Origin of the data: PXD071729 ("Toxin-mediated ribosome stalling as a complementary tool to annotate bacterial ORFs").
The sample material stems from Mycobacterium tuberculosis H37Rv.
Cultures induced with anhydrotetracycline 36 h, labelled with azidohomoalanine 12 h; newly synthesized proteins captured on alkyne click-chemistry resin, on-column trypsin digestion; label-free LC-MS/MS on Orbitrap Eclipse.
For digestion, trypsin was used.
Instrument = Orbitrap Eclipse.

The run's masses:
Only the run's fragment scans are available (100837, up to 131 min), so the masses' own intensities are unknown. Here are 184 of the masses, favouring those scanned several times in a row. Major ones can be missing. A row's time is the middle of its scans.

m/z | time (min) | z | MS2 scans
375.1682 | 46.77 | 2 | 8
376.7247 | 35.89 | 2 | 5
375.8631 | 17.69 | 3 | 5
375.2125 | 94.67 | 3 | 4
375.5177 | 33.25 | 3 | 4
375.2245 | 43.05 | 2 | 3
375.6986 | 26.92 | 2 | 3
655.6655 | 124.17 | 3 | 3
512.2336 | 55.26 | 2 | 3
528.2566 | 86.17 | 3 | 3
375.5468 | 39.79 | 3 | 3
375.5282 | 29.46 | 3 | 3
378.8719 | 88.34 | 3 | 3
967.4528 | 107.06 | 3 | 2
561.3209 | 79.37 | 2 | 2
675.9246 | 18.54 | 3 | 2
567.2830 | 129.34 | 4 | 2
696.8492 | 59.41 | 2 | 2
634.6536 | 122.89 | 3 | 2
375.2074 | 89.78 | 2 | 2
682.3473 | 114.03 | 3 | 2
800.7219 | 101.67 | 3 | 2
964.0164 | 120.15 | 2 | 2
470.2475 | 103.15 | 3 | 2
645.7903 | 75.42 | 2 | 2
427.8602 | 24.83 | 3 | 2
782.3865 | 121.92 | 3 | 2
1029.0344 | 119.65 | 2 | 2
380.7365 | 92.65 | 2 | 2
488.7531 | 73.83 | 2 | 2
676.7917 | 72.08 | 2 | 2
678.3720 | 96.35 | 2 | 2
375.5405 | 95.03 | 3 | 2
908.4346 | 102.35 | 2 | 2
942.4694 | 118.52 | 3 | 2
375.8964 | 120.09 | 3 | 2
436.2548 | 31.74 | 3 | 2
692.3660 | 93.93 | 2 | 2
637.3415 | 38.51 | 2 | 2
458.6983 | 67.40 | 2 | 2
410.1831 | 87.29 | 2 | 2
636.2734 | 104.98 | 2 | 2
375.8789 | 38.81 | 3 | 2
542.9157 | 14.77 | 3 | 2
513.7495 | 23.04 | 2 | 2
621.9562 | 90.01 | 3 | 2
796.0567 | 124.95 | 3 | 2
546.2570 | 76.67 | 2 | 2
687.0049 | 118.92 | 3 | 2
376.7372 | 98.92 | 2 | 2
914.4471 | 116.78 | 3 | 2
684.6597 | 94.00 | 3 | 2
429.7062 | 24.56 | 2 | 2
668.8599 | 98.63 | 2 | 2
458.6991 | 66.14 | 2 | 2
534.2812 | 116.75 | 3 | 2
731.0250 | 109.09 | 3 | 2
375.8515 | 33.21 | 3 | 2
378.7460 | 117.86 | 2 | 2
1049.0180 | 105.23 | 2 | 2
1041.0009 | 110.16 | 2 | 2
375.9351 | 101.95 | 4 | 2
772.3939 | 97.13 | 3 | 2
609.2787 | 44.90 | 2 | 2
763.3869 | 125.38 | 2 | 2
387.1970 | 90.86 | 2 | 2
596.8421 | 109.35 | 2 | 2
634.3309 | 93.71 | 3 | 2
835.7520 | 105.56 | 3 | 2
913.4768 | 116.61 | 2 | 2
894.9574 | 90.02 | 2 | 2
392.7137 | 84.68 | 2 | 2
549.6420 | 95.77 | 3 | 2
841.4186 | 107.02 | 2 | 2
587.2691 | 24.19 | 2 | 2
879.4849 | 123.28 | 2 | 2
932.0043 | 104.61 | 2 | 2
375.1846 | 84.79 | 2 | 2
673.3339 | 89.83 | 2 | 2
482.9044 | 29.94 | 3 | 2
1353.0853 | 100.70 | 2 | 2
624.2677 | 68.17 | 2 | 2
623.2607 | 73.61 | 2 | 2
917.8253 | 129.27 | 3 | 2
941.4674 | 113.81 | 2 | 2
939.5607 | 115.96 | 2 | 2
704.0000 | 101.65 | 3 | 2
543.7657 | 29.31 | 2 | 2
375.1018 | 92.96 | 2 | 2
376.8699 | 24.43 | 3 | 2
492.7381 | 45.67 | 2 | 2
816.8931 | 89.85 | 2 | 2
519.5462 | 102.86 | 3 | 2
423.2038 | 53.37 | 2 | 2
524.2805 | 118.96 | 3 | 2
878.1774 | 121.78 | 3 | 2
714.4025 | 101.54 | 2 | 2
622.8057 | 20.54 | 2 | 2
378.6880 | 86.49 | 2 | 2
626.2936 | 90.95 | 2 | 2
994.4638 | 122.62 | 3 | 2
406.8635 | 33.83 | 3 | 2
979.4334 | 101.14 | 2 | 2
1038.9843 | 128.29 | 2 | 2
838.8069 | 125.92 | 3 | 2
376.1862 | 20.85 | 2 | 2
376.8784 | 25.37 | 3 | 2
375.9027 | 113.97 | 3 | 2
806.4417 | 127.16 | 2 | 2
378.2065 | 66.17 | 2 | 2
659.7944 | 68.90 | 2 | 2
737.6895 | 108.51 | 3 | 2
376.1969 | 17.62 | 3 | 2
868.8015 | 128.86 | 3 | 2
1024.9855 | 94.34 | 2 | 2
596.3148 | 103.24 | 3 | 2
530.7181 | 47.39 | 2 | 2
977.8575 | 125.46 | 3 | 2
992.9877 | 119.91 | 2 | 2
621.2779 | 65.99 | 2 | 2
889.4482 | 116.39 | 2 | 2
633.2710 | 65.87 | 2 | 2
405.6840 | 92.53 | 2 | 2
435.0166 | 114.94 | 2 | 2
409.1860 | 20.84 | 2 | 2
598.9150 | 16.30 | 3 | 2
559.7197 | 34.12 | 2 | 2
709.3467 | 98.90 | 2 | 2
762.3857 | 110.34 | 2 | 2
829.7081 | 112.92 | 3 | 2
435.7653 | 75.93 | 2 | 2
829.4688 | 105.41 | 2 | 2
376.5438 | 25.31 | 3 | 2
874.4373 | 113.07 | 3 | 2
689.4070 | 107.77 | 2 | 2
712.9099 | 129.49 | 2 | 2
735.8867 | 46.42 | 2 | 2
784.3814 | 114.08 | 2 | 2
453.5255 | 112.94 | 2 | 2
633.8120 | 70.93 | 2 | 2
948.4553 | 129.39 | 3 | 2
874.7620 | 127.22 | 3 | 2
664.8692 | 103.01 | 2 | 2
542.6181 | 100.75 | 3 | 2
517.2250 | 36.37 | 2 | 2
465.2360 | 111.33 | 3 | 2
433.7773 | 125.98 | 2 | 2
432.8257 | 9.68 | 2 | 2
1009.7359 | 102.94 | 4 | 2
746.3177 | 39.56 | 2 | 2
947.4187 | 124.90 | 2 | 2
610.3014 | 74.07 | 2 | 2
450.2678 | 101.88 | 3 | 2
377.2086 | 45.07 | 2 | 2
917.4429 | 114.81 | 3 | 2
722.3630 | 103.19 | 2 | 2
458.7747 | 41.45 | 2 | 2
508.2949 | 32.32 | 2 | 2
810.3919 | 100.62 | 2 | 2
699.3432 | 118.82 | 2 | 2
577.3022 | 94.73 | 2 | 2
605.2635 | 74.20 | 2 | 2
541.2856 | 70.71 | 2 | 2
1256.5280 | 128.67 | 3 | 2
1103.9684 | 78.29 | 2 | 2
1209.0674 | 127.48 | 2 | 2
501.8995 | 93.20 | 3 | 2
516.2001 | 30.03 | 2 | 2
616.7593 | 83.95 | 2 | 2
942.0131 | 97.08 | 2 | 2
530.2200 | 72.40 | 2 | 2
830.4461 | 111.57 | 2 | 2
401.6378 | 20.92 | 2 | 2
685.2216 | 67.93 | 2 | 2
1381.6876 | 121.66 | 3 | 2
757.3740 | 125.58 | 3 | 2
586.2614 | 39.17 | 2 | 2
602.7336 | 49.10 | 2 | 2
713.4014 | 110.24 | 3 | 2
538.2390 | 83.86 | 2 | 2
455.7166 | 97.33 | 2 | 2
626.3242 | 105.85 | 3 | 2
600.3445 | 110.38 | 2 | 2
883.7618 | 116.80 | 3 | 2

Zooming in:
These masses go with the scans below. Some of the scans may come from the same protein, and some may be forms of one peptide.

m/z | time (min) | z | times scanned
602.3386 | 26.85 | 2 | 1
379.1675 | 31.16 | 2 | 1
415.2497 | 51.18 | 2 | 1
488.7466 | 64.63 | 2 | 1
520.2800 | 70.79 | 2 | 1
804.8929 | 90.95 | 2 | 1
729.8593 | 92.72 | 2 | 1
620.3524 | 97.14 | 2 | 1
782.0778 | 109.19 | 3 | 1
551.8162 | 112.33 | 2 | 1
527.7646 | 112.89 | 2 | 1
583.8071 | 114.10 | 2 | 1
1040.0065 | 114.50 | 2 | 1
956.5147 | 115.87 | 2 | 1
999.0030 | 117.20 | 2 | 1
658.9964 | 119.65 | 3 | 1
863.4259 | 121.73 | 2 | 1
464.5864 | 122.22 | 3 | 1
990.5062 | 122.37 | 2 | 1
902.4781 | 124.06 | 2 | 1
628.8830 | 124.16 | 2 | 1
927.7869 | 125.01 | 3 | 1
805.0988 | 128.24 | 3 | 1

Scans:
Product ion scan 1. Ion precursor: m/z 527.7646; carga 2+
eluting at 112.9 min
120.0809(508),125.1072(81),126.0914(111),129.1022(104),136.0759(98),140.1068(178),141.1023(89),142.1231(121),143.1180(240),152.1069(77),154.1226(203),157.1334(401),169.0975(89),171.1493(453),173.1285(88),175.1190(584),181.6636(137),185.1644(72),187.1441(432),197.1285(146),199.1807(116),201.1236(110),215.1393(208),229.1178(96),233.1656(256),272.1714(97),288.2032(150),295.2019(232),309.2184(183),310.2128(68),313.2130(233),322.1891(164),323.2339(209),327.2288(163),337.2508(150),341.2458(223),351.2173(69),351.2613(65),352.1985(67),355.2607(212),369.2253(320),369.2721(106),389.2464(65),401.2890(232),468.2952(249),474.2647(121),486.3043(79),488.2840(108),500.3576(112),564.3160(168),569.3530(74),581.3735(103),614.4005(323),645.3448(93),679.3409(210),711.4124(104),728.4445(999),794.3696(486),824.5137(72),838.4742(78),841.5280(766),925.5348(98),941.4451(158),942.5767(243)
Match: LFDDLEFR
ID confidence: 0.99
Protein: DNA polymerase I (polA, P9WNU5)
Ions assigned: 120.0809 [immonium F], 175.1190 [y(1)], 233.1656 [a(2)], 322.1891 [y(2)], 564.3160 [y(4)], 679.3409 [y(5)], 794.3696 [y(6)], 941.4451 [y(7)]
Further peaks fit a co-eluting peptide: LTINNVLLR, 2+, precursor 528.33. Ions: 215.1393 [b(2)], 288.2032 [y(2)], 401.2890 [y(3)], 500.3576 [y(4)], 614.4005 [y(5)], 728.4445 [y(6)], 841.5280 [y(7)], 942.5767 [y(8)]

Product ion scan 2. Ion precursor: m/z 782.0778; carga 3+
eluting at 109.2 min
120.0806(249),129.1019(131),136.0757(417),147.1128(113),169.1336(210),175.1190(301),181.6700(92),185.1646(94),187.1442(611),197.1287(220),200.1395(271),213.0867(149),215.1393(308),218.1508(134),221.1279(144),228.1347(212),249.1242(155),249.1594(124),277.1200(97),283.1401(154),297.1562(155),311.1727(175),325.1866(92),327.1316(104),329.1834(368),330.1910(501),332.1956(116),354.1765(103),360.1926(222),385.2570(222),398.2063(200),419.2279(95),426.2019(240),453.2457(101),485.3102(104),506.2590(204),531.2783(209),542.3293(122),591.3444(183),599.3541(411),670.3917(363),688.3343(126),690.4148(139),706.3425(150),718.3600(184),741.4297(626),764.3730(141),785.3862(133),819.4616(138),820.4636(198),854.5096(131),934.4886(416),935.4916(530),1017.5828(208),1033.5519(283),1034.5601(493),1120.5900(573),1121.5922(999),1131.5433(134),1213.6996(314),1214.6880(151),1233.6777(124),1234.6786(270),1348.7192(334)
Match: GASIYDVPDGGVPVYIAAGGPAVAK
ID confidence: 0.99
Protein: F420-dependent glucose-6-phosphate dehydrogenase (fgd1, P9WNE1)
Ions assigned: 129.1019 [y(1)-H2O], 136.0757 [immonium Y], 147.1128 [y(1)], 200.1395 [y(2)-H2O], 218.1508 [y(2)], 283.1401 [int. AGGP], 311.1727 [b(4)-H2O], 325.1866 [int. GPAV], 327.1316 [int. PDGG], 329.1834 [b(4)], 360.1926 [int. PVY], 419.2279 [int. YIAA], 426.2019 [int. PDGGV], 485.3102 [y(5)], 542.3293 [y(6)], 599.3541 [y(7)], 670.3917 [y(8)], 688.3343 [b(7)-H2O], 706.3425 [b(7)], 741.4297 [y(9)], 785.3862 [b(8)-H2O], 854.5096 [y(10)], 1017.5828 [y(11)], 1131.5433 [b(12)], 1213.6996 [y(13)]
Further peaks fit a co-eluting peptide: TLNLSVDEVLTTTR, 2+, precursor 781.43. Ions: 175.1190 [y(1)], 215.1393 [b(2)], 591.3444 [y(5)], 690.4148 [y(6)], 819.4616 [y(7)], 934.4886 [y(8)], 1033.5519 [y(9)], 1120.5900 [y(10)], 1233.6777 [y(11)]

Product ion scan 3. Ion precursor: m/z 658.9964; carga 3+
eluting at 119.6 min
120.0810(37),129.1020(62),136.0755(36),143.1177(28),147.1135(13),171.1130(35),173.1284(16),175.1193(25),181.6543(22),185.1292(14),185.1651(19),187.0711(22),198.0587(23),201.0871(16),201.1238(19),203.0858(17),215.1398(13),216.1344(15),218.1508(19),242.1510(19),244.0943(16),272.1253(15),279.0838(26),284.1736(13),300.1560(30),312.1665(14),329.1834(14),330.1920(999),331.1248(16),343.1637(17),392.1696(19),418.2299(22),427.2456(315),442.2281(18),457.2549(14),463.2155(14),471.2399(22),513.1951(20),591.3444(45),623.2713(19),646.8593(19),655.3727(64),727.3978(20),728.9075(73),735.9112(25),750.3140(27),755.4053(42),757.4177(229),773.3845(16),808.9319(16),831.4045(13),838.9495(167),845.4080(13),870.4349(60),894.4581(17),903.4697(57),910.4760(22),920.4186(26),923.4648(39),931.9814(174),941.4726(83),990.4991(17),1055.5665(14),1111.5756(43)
Match: M[Oxidation]MLAAESLGIADGATELHK as its M+1 isotope
ID confidence: 0.50
Close rivals: MM[Oxidation]LAAESLGIADGATELHK as its M+1 isotope (0.40)
Too few site-determining ions to place the modification firmly.
Protein: Probable acyl-CoA dehydrogenase FadE1 (fadE1, P96808)
Ions assigned for the first candidate: 129.1020 [y(1)-H2O], 147.1135 [y(1)], 279.0838 [b(2)], 284.1736 [y(2)], 392.1696 [b(3)], 471.2399 [y(9)^2], 750.3140 [b(7)], 755.4053 [y(7)], 870.4349 [y(8)], 920.4186 [b(9)], 923.4648 [y(9)-H2O], 941.4726 [y(9)], 1111.5756 [y(11)]

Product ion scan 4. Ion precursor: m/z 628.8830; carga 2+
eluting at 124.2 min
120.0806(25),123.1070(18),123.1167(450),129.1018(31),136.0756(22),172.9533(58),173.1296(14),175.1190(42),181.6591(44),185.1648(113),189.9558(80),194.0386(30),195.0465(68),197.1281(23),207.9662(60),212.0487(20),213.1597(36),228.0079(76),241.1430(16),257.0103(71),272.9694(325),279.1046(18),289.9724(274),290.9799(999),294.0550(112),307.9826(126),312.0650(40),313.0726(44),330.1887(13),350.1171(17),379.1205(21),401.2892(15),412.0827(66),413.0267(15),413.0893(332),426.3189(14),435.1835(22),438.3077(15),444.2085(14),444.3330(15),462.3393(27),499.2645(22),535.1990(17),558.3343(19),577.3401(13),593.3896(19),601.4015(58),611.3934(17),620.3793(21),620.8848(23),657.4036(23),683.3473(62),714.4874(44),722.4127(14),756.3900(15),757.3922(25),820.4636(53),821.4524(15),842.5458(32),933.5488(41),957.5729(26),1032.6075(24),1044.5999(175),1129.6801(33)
Match: LVSDQISLLLR
ID confidence: 0.90
Protein: Mycolipanoate synthase (msl3, A0A089QRB9)
Ions assigned: 175.1190 [y(1)], 185.1648 [a(2)], 213.1597 [b(2)], 401.2892 [y(3)], 601.4015 [y(5)], 714.4874 [y(6)], 842.5458 [y(7)], 957.5729 [y(8)], 1044.5999 [y(9)]

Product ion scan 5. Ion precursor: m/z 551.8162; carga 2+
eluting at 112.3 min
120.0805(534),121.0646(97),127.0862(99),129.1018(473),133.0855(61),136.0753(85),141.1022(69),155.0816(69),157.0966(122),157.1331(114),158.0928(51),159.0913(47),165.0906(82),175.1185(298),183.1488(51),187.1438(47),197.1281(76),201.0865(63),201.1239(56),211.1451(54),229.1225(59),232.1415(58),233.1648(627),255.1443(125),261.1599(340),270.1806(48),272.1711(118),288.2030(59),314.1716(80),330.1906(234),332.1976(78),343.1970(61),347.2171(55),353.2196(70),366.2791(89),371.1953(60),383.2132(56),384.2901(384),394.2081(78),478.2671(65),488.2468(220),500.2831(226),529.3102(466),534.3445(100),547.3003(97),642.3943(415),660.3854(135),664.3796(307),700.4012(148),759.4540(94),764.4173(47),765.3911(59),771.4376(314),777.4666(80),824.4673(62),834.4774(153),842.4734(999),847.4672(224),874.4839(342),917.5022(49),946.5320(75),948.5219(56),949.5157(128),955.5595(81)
Match: FLAELGSLPR
ID confidence: 0.99
Protein: Mycolipanoate synthase (msl3, A0A089QRB9)
Ions assigned: 120.0805 [immonium F], 158.0928 [y(1)-NH3], 175.1185 [y(1)], 183.1488 [int. LP-CO], 201.0865 [int. AE], 201.1239 [int. SL], 211.1451 [int. LP], 233.1648 [a(2)], 255.1443 [y(2)-NH3], 261.1599 [b(2)], 272.1711 [y(2)], 314.1716 [int. LAE], 332.1976 [b(3)], 371.1953 [int. AELG], 529.3102 [y(5)], 642.3943 [y(6)], 771.4376 [y(7)], 824.4673 [y(8)-H2O], 842.4734 [y(8)], 955.5595 [y(9)]
Further peaks fit a co-eluting peptide: VKDVIIMAGR, 2+, precursor 551.33. Ions: 232.1415 [y(2)], 343.1970 [b(3)], 547.3003 [y(5)], 660.3854 [y(6)], 759.4540 [y(7)], 874.4839 [y(8)]

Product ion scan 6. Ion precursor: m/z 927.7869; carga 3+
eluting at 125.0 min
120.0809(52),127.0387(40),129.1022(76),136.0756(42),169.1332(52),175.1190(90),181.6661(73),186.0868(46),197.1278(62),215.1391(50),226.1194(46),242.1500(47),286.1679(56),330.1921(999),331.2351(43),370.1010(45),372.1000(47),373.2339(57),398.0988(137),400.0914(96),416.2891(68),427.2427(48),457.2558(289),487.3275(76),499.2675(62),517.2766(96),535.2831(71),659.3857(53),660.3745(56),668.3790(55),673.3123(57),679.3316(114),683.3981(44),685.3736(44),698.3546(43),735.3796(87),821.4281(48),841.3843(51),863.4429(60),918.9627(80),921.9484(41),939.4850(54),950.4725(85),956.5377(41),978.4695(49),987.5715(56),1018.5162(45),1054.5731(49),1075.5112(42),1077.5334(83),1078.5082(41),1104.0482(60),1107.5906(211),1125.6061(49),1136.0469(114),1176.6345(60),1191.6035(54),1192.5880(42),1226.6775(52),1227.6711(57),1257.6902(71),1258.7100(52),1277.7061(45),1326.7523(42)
Match: M[Oxidation]ESAGIAVDLPM[Oxidation]LTELQSQFGDQIR
ID confidence: 0.90
Protein: DNA polymerase I (polA, P9WNU5)
Ions assigned: 120.0809 [immonium F], 175.1190 [y(1)], 735.3796 [y(6)], 863.4429 [y(7)], 939.4850 [b(10)-CH4SO], 950.4725 [y(8)], 1078.5082 [y(9)], 1191.6035 [y(10)]

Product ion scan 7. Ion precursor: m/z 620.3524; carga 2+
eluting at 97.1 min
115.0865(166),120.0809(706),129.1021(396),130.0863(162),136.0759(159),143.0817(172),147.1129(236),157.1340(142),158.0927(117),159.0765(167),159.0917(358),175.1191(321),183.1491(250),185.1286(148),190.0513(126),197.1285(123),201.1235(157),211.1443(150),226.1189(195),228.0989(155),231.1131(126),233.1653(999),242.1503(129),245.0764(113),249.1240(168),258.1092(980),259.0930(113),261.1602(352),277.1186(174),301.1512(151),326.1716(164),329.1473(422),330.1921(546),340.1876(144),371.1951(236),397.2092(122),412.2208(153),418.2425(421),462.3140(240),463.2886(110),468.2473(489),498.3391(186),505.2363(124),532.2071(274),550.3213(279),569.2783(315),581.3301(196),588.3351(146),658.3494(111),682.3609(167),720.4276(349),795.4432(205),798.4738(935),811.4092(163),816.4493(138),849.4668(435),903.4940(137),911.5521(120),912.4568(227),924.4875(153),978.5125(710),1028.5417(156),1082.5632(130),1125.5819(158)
Match: AADALPIEQIAK
ID confidence: 0.99
Protein: F420-dependent glucose-6-phosphate dehydrogenase (fgd1, P9WNE1)
Ions assigned: 115.0865 [a(2)], 129.1021 [y(1)-H2O], 130.0863 [y(1)-NH3], 143.0817 [b(2)], 147.1129 [y(1)], 201.1235 [y(2)-NH3], 258.1092 [b(3)], 301.1512 [a(4)], 329.1473 [b(4)], 340.1876 [int. PIE], 371.1951 [int. IEQ], 397.2092 [int. DALP], 468.2473 [int. PIEQ], 581.3301 [int. PIEQI], 588.3351 [y(5)], 798.4738 [y(7)], 911.5521 [y(8)]
Further peaks fit a co-eluting peptide: LFEEVASSTKK, 2+, precursor 619.84. Ions: 261.1602 [b(2)], 463.2886 [y(4)], 550.3213 [y(5)], 720.4276 [y(7)], 849.4668 [y(8)], 978.5125 [y(9)], 1125.5819 [y(10)]

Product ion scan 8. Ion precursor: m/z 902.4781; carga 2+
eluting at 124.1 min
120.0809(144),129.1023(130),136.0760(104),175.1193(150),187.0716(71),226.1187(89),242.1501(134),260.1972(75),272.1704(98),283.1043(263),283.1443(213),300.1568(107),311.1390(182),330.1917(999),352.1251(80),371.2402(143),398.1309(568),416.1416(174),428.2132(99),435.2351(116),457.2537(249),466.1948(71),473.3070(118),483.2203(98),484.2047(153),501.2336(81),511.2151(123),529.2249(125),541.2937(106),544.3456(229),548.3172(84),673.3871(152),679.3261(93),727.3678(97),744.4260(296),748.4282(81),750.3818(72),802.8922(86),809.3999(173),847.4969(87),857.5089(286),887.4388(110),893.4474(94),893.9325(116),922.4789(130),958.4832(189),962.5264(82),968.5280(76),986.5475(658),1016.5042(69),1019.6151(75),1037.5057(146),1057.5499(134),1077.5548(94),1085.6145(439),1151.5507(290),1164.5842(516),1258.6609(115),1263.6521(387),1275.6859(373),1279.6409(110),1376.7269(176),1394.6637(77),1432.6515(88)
Match: DALQLVSDDVTVLYPR
ID confidence: 0.99
Protein: DNA polymerase I (polA, P9WNU5)
Ions assigned: 136.0760 [immonium Y], 175.1193 [y(1)], 187.0716 [b(2)], 272.1704 [y(2)], 300.1568 [b(3)], 428.2132 [b(4)], 435.2351 [y(3)], 541.2937 [b(5)], 548.3172 [y(4)], 748.4282 [y(6)], 847.4969 [y(7)], 962.5264 [y(8)], 1077.5548 [y(9)], 1164.5842 [y(10)], 1263.6521 [y(11)], 1376.7269 [y(12)]
Further peaks fit a co-eluting peptide: YFVDKNDLTTAVMMR, 2+, precursor 902.44. Ions: 311.1390 [b(2)], 809.3999 [y(7)], 922.4789 [y(8)], 1037.5057 [y(9)], 1151.5507 [y(10)], 1279.6409 [y(11)], 1394.6637 [y(12)]

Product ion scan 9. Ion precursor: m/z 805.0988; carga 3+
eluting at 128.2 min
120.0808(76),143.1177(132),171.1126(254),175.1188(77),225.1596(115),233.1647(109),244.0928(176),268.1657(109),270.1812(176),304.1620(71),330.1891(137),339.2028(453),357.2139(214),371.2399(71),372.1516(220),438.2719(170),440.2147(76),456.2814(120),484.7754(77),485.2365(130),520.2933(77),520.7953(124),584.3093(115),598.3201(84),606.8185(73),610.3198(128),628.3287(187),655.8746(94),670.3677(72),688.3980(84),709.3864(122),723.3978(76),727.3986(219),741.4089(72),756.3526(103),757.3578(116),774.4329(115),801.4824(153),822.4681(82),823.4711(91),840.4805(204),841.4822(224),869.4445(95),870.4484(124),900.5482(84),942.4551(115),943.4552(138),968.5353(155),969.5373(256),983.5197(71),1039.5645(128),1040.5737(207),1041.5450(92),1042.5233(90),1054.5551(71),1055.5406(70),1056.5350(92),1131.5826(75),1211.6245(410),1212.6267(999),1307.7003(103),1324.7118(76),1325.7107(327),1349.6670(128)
Match: IAGSGAM[Oxidation]ASVELPGQQVLSELAIR
ID confidence: 0.60
Protein: Mycolipanoate synthase (msl3, A0A089QRB9), if the peptide is right
Ions assigned: 175.1188 [y(1)], 655.8746 [y(12)^2], 688.3980 [y(6)], 801.4824 [y(7)], 900.5482 [y(8)]

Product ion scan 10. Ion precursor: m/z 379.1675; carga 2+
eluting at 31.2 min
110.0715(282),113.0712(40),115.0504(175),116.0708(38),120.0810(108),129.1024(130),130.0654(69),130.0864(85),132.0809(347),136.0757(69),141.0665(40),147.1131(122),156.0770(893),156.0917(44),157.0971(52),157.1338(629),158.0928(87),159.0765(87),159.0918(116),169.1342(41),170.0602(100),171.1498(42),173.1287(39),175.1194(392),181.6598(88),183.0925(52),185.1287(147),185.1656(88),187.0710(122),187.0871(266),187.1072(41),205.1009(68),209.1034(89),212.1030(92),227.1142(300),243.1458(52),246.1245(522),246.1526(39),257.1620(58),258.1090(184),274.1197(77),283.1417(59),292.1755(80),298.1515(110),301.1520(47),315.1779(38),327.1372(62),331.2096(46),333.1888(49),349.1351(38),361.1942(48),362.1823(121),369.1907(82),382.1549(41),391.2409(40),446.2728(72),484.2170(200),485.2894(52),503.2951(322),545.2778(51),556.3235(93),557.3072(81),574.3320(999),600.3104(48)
Match: SWDAAAH
ID confidence: 0.98
Protein: DNA polymerase I (polA, P9WNU5)
Ions assigned: 110.0715 [immonium H], 156.0770 [y(1)], 159.0918 [immonium W], 209.1034 [y(2)-H2O], 227.1142 [y(2)], 246.1245 [a(2)], 258.1090 [int. DAA], 274.1197 [b(2)], 298.1515 [y(3)], 369.1907 [y(4)], 484.2170 [y(5)]

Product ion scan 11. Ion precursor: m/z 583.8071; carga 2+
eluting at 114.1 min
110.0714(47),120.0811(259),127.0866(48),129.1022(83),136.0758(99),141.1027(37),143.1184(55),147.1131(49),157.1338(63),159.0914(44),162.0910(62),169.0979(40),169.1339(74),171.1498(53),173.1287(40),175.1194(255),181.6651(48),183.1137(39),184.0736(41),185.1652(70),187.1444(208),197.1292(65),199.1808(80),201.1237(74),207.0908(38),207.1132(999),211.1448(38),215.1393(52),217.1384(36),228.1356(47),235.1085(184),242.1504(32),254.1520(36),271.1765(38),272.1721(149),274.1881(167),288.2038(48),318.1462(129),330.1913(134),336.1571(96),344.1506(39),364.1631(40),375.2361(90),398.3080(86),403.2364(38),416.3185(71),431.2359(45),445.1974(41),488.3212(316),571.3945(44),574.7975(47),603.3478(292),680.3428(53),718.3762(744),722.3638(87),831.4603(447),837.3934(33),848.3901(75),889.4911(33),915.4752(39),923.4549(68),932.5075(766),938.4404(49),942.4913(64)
Match: SFTLDDLSLR
ID confidence: 0.99
Protein: DNA polymerase I (polA, P9WNU5)
Ions assigned: 120.0811 [immonium F], 173.1287 [int. LS-CO], 175.1194 [y(1)], 183.1137 [int. LS-H2O], 187.1444 [int. TL-CO], 197.1292 [int. TL-H2O], 201.1237 [int. LS], 207.1132 [a(2)], 215.1393 [int. TL], 235.1085 [b(2)], 271.1765 [y(2)-NH3], 288.2038 [y(2)], 318.1462 [b(3)-H2O], 336.1571 [b(3)], 375.2361 [y(3)], 445.1974 [int. TLDD], 488.3212 [y(4)], 574.7975 [p-H2O^2], 603.3478 [y(5)], 718.3762 [y(6)], 831.4603 [y(7)], 915.4752 [y(8)-NH3], 932.5075 [y(8)]

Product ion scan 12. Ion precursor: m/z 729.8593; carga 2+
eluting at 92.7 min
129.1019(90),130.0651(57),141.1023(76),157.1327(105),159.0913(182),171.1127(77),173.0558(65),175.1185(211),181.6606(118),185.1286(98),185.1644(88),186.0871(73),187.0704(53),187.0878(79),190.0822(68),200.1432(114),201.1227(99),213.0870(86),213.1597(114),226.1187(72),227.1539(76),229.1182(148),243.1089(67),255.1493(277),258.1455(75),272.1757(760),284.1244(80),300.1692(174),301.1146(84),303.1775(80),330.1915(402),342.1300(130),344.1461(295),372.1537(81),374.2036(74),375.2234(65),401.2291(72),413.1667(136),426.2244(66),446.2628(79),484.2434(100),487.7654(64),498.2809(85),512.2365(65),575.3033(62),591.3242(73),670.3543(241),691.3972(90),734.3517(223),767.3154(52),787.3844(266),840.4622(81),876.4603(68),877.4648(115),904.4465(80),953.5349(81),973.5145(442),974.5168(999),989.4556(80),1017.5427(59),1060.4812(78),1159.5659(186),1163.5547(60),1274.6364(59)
Match: WIVASDPDEAVEK
ID confidence: 0.99
Protein: F420-dependent glucose-6-phosphate dehydrogenase (fgd1, P9WNE1)
Ions assigned: 129.1019 [y(1)-H2O], 159.0913 [immonium W], 258.1455 [y(2)-H2O], 272.1757 [a(2)], 300.1692 [b(2)], 342.1300 [int. PDE], 375.2234 [y(3)], 413.1667 [int. PDEA], 446.2628 [y(4)], 512.2365 [int. PDEAV], 575.3033 [y(5)], 787.3844 [y(7)], 989.4556 [y(9)], 1060.4812 [y(10)], 1159.5659 [y(11)]

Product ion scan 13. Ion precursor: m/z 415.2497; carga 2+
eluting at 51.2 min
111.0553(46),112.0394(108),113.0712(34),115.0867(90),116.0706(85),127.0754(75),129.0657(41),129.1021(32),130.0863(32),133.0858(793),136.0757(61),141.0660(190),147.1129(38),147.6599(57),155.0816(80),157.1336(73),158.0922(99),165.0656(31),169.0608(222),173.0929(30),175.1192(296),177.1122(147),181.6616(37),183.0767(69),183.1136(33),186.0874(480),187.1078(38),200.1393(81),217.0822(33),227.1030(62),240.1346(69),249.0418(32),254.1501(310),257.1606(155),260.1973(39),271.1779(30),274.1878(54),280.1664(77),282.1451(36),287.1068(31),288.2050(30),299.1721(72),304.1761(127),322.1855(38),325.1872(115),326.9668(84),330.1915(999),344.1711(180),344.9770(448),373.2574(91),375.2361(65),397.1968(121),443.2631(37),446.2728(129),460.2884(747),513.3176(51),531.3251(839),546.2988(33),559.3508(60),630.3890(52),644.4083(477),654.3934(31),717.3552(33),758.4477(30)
Match: ANLASVVR
ID confidence: 0.99
Protein: DNA polymerase I (polA, P9WNU5)
Ions assigned: 158.0922 [a(2)], 169.0608 [b(2)-NH3], 175.1192 [y(1)], 186.0874 [b(2)], 187.1078 [int. SV], 257.1606 [y(2)-NH3], 271.1779 [a(3)], 274.1878 [y(2)], 282.1451 [b(3)-NH3], 299.1721 [b(3)], 373.2574 [y(3)], 443.2631 [y(4)-NH3], 460.2884 [y(4)], 513.3176 [y(5)-H2O], 531.3251 [y(5)], 644.4083 [y(6)], 758.4477 [y(7)]

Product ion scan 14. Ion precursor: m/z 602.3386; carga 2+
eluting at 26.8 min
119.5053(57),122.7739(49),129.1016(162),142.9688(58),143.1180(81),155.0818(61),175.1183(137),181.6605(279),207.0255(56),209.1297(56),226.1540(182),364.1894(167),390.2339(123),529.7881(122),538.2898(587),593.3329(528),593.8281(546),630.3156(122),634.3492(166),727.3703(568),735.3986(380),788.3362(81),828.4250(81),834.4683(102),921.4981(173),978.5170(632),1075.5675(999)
Match: KPGSVTTTSAVR
ID confidence: 0.99
Protein: GTP cyclohydrolase 1 (folE, P9WN57)
Ions assigned: 155.0818 [int. PG], 175.1183 [y(1)], 209.1297 [b(2)-NH3], 226.1540 [b(2)], 538.2898 [y(11)^2], 593.3329 [p-H2O^2], 593.8281 [p-NH3^2], 634.3492 [y(6)], 735.3986 [y(7)], 834.4683 [y(8)], 921.4981 [y(9)], 978.5170 [y(10)], 1075.5675 [y(11)]

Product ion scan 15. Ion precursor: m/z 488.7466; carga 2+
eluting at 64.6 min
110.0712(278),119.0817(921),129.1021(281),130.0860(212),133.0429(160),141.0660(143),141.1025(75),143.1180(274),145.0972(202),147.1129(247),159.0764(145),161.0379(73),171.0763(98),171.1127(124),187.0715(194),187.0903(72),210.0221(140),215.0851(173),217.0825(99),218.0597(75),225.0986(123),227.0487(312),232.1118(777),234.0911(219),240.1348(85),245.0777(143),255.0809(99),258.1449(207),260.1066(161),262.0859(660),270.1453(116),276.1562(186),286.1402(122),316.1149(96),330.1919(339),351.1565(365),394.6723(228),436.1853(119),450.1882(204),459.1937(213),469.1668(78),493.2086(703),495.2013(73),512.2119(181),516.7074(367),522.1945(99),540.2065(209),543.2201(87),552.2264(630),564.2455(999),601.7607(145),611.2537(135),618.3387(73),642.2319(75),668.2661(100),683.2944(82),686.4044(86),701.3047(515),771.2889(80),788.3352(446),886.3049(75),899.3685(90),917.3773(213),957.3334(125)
Match: ASAEQFAPR
ID confidence: 0.90
Protein: F420-dependent glucose-6-phosphate dehydrogenase (fgd1, P9WNE1)
Ions assigned: 141.0660 [b(2)-H2O], 159.0764 [b(2)], 618.3387 [y(5)]
Further peaks fit a co-eluting peptide: TC[Carbamidomethyl]VADESHAGC[Carbamidomethyl]EK, 3+, precursor 488.53. Ions: 147.1129 [y(1)], 262.0859 [b(2)], 276.1562 [y(2)], 436.1853 [y(3)], 493.2086 [y(4)], 564.2455 [y(5)], 701.3047 [y(6)], 788.3352 [y(7)], 917.3773 [y(8)]

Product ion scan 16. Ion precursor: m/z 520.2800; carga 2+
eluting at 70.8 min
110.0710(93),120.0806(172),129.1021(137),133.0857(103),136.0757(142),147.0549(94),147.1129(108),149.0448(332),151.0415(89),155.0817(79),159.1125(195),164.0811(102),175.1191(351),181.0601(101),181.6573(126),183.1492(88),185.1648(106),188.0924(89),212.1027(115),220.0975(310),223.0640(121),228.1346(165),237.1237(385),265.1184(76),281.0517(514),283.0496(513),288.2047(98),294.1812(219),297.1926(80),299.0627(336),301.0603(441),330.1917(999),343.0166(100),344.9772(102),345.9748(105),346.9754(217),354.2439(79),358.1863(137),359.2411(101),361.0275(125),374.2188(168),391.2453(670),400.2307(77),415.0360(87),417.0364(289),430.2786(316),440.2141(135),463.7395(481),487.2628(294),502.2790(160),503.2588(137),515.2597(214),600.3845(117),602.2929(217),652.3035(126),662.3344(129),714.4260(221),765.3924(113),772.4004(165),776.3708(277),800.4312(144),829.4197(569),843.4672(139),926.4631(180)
Match: LPGGIDSPQR
ID confidence: 0.99
Protein: Mycolipanoate synthase (msl3, A0A089QRB9)
Ions assigned: 175.1191 [y(1)], 183.1492 [a(2)], 358.1863 [y(6)^2], 400.2307 [y(3)], 463.7395 [y(9)^2], 487.2628 [y(4)], 602.2929 [y(5)], 772.4004 [y(7)], 829.4197 [y(8)], 926.4631 [y(9)]

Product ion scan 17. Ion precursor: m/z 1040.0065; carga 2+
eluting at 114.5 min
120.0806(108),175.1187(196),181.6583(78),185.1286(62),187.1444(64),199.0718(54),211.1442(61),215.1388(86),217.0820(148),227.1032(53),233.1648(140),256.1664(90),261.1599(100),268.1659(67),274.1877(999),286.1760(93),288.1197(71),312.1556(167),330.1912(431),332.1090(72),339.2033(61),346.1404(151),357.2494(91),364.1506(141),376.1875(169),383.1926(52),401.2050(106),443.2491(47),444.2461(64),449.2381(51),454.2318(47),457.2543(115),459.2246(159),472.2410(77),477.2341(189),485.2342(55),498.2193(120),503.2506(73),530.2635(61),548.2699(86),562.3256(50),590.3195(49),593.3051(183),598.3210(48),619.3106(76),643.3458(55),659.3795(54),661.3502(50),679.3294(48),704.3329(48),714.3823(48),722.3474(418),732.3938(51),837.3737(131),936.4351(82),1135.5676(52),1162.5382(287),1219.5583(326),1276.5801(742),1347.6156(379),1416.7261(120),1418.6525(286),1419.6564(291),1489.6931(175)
Match: LFDTLAAAGGPEVDEGFDVR
ID confidence: 0.99
Protein: DNA polymerase I (polA, P9WNU5)
Ions assigned: 120.0806 [immonium F], 175.1187 [y(1)], 185.1286 [int. LA], 187.1444 [int. TL-CO], 199.0718 [int. DT-H2O], 215.1388 [int. TL], 217.0820 [int. DT], 227.1032 [int. PE], 233.1648 [a(2)], 256.1664 [int. LAA], 261.1599 [b(2)], 268.1659 [int. TLA-H2O], 274.1877 [y(2)], 286.1760 [int. TLA], 346.1404 [int. FDT-H2O], 364.1506 [int. FDT], 376.1875 [b(3)], 383.1926 [int. GPEV], 401.2050 [int. DTLA], 449.2381 [a(4)], 459.2246 [b(4)-H2O], 477.2341 [b(4)], 562.3256 [a(5)], 590.3195 [b(5)], 593.3051 [y(5)], 643.3458 [b(6)-H2O], 661.3502 [b(6)], 704.3329 [y(6)-H2O], 714.3823 [b(7)-H2O], 722.3474 [y(6)], 732.3938 [b(7)], 837.3737 [y(7)], 936.4351 [y(8)], 1162.5382 [y(10)], 1219.5583 [y(11)], 1276.5801 [y(12)], 1347.6156 [y(13)], 1418.6525 [y(14)], 1419.6564 [y(14) M+1], 1489.6931 [y(15)]

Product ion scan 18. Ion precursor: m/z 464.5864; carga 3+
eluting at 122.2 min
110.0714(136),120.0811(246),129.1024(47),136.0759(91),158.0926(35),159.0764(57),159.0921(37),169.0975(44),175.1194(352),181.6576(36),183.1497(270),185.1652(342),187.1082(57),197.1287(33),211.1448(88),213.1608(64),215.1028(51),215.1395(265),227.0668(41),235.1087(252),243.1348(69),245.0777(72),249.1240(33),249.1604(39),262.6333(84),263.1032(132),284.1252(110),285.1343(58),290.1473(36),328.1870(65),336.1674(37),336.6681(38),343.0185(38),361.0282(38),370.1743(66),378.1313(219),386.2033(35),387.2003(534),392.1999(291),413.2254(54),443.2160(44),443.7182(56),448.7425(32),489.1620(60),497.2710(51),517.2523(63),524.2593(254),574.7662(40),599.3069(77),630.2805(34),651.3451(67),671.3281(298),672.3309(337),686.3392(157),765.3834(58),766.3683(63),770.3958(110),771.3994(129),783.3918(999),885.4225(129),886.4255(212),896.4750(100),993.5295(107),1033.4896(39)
Match: LVDAPLPSWTHR
ID confidence: 0.99
Protein: Mycolipanoate synthase (msl3, A0A089QRB9)
Ions assigned: 110.0714 [immonium H], 158.0926 [y(1)-NH3], 159.0921 [immonium W], 175.1194 [y(1)], 185.1652 [a(2)], 213.1608 [b(2)], 284.1252 [int. DAP], 328.1870 [b(3)], 392.1999 [y(6)^2], 413.2254 [y(3)], 448.7425 [y(7)^2], 497.2710 [y(8)^2], 599.3069 [y(4)], 686.3392 [y(5)], 765.3834 [y(6)-H2O], 766.3683 [y(6)-NH3], 783.3918 [y(6)], 896.4750 [y(7)], 993.5295 [y(8)]
Further peaks fit a co-eluting peptide: LEDFDVFHPDR, 3+, precursor 463.89. Ions: 243.1348 [b(2)], 290.1473 [y(2)], 387.2003 [y(3)], 524.2593 [y(4)], 671.3281 [y(5)], 770.3958 [y(6)], 885.4225 [y(7)]

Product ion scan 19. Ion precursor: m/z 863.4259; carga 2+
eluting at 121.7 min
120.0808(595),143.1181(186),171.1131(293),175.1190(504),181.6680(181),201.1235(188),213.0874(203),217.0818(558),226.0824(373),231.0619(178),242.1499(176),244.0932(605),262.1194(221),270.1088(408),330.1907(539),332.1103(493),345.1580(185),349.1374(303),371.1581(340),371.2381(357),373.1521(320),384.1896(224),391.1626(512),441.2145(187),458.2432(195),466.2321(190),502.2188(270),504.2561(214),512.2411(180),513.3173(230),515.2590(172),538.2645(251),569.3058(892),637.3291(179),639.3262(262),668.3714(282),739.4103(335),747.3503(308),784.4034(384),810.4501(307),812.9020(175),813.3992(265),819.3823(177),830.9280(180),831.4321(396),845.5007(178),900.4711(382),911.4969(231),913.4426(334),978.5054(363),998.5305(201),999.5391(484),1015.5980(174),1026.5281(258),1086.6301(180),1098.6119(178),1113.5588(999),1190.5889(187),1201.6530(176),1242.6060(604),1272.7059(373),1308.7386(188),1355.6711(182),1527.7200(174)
Match: TPGDLESLEFVTFDR
ID confidence: 0.90
Protein: Mycolipanoate synthase (msl3, A0A089QRB9)
Ions assigned: 120.0808 [immonium F], 171.1131 [a(2)], 175.1190 [y(1)], 270.1088 [int. PGD], 371.1581 [b(4)], 466.2321 [b(5)-H2O], 538.2645 [y(4)], 637.3291 [y(5)], 784.4034 [y(6)], 812.9020 [y(14)^2], 813.3992 [b(8)], 913.4426 [y(7)], 1026.5281 [y(8)], 1113.5588 [y(9)], 1242.6060 [y(10)], 1355.6711 [y(11)], 1527.7200 [y(13)]
Further peaks fit a co-eluting peptide: YPQHLPELPDIATDSTAAVPAPER, 3+, precursor 863.44. Ions: 569.3058 [y(5)], 639.3262 [b(5)], 668.3714 [y(6)], 739.4103 [y(7)], 810.4501 [y(8)], 911.4969 [y(9)], 978.5054 [b(8)], 998.5305 [y(10)], 1190.5889 [b(10)]

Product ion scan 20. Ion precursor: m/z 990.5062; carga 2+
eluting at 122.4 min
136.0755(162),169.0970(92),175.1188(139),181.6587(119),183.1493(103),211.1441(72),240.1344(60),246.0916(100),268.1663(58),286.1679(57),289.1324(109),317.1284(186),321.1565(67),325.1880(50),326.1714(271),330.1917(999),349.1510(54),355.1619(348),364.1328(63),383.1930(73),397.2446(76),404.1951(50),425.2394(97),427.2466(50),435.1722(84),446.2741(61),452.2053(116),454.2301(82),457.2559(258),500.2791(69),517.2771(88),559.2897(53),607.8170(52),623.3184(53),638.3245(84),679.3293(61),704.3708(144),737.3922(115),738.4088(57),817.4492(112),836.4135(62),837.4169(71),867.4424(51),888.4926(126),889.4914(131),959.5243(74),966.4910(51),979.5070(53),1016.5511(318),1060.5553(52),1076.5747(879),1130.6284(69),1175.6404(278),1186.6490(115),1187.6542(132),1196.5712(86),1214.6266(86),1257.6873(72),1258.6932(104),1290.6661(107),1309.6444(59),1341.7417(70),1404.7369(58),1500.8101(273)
Match: MGGAYPLDVPLEVSVGYGR
ID confidence: 0.90
Protein: DNA polymerase I (polA, P9WNU5)
Ions assigned: 136.0755 [immonium Y], 175.1188 [y(1)], 246.0916 [b(3)], 289.1324 [a(4)], 317.1284 [b(4)], 326.1714 [int. PLD], 349.1510 [int. GGAY], 425.2394 [int. PLDV], 638.3245 [y(6)], 737.3922 [y(7)], 1076.5747 [y(10)], 1175.6404 [y(11)], 1290.6661 [y(12)], 1500.8101 [y(14)]

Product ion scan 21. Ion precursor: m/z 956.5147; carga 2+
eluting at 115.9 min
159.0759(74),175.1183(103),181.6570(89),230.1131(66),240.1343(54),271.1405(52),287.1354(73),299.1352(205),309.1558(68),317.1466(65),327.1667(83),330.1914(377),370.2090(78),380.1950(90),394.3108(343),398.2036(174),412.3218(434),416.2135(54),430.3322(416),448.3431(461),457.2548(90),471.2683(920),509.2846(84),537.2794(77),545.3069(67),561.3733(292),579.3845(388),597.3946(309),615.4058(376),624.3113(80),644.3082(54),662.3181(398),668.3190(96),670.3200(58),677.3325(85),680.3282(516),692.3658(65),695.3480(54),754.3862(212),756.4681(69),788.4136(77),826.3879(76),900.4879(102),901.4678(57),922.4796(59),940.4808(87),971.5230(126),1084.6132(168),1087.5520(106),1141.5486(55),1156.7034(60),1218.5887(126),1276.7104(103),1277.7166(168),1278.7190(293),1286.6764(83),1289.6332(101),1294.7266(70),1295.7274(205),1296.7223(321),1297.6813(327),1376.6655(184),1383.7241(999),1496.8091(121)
Match: SAASVLPSDLANLEQAGLR
ID confidence: 0.99
Protein: Mycolipanoate synthase (msl3, A0A089QRB9)
Ions assigned: 159.0759 [b(2)], 175.1183 [y(1)], 230.1131 [b(3)], 299.1352 [b(4)-H2O], 317.1466 [b(4)], 370.2090 [int. QAGL], 398.2036 [b(5)-H2O], 416.2135 [b(5)], 692.3658 [y(13)^2], 900.4879 [y(8)], 971.5230 [y(9)], 1084.6132 [y(10)], 1286.6764 [y(12)], 1383.7241 [y(13)], 1496.8091 [y(14)]
Further peaks fit a co-eluting peptide: TANLHSAMFSVPADPAQR, 2+, precursor 956.97. Ions: 287.1354 [b(3)], 471.2683 [y(4)], 537.2794 [b(5)], 624.3113 [b(6)], 695.3480 [b(7)], 754.3862 [y(7)], 826.3879 [b(8)], 940.4808 [y(9)], 1087.5520 [y(10)], 1218.5887 [y(11)], 1289.6332 [y(12)], 1376.6655 [y(13)]

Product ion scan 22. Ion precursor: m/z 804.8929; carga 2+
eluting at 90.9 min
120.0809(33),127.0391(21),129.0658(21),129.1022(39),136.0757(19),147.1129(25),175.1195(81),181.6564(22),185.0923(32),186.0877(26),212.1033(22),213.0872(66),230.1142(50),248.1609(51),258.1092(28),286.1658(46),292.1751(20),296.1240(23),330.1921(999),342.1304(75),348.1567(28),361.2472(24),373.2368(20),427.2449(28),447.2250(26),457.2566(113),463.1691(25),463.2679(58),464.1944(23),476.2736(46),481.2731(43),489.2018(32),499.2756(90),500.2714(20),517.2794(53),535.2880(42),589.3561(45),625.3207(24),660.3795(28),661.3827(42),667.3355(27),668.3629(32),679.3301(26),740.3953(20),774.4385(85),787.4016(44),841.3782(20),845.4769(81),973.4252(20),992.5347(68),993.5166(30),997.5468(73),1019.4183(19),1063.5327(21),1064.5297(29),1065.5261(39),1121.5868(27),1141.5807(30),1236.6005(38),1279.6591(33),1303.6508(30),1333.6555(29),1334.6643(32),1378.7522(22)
Match: SSTPDEFAGQIDITK
ID confidence: 0.99
Protein: DNA polymerase I (polA, P9WNU5)
Ions assigned: 120.0809 [immonium F], 129.1022 [y(1)-H2O], 147.1129 [y(1)], 248.1609 [y(2)], 258.1092 [b(3)-H2O], 361.2472 [y(3)], 476.2736 [y(4)], 589.3561 [y(5)], 667.3355 [y(12)^2], 774.4385 [y(7)], 845.4769 [y(8)], 992.5347 [y(9)], 1121.5868 [y(10)], 1236.6005 [y(11)], 1333.6555 [y(12)], 1334.6643 [y(12) M+1]

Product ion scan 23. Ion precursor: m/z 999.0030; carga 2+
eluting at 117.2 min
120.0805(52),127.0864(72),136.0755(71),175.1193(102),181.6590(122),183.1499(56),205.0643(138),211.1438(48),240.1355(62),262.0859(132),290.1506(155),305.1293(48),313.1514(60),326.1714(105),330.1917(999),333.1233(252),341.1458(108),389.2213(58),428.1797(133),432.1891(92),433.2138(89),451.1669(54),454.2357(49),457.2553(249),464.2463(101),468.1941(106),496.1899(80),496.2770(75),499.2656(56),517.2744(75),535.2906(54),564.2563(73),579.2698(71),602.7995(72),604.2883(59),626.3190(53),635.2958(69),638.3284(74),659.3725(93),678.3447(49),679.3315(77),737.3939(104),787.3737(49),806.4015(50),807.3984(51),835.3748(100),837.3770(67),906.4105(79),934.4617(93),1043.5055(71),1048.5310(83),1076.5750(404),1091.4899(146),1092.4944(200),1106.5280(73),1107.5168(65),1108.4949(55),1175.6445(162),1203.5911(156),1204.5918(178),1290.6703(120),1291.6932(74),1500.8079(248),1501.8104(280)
Match: M[Oxidation]GGAYPLDVPLEVSVGYGR as its M+1 isotope
ID confidence: 0.99
Protein: DNA polymerase I (polA, P9WNU5)
Ions assigned: 136.0755 [immonium Y], 175.1193 [y(1)], 205.0643 [b(2)], 262.0859 [b(3)], 305.1293 [a(4)], 326.1714 [int. PLD], 333.1233 [b(4)], 432.1891 [b(5)-CH4SO], 468.1941 [a(5)], 496.1899 [b(5)], 638.3284 [y(6)], 737.3939 [y(7)], 1076.5750 [y(10)], 1175.6445 [y(11)], 1290.6703 [y(12)], 1500.8079 [y(14)], 1501.8104 [y(14) M+1]

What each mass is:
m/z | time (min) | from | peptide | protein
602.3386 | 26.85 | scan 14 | KPGSVTTTSAVR | folE
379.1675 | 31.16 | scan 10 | SWDAAAH | polA
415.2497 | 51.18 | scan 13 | ANLASVVR | polA
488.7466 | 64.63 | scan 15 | ASAEQFAPR | fgd1
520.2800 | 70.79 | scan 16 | LPGGIDSPQR | msl3
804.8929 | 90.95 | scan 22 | SSTPDEFAGQIDITK | polA
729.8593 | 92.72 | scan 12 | WIVASDPDEAVEK | fgd1
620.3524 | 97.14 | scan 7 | AADALPIEQIAK | fgd1
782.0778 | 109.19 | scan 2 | GASIYDVPDGGVPVYIAAGGPAVAK | fgd1
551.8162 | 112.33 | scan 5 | FLAELGSLPR | msl3
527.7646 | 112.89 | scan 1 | LFDDLEFR | polA
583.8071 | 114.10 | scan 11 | SFTLDDLSLR | polA
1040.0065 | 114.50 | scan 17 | LFDTLAAAGGPEVDEGFDVR | polA
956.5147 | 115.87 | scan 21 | SAASVLPSDLANLEQAGLR | msl3
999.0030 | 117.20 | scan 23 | M[Oxidation]GGAYPLDVPLEVSVGYGR as its M+1 isotope | polA
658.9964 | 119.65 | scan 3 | M[Oxidation]MLAAESLGIADGATELHK as its M+1 isotope (site uncertain) | fadE1
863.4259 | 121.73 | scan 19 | TPGDLESLEFVTFDR | msl3
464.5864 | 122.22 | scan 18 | LVDAPLPSWTHR | msl3
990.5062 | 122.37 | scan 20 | MGGAYPLDVPLEVSVGYGR | polA
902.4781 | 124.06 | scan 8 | DALQLVSDDVTVLYPR | polA
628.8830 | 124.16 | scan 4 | LVSDQISLLLR | msl3
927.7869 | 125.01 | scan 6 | M[Oxidation]ESAGIAVDLPM[Oxidation]LTELQSQFGDQIR | polA
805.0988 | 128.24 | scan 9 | IAGSGAM[Oxidation]ASVELPGQQVLSELAIR (uncertain) | msl3, if the peptide is right

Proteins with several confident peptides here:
- Scans 1, 6, 8, 10, 11, 13, 17, 20, 22 and 23: 9 peptides of DNA polymerase I (polA, P9WNU5). These scans cover residues 92-106, 150-165, 245-252, 285-292, 298-317, 433-442, 515-539 and 879-904 of its 904 residues.
- Scans 2, 7, 12 and 15: 4 peptides of F420-dependent glucose-6-phosphate dehydrogenase (fgd1, P9WNE1). These scans cover residues 10-18, 159-183, 271-282 and 284-296 of its 336 residues.
- Scans 4, 5, 16, 18, 19 and 21: 6 peptides of Mycolipanoate synthase (msl3, A0A089QRB9). These scans cover residues 18-27, 866-877, 1306-1324, 1407-1421, 1995-2004 and 2014-2024 of its 2085 residues. Scan 9 may belong here too.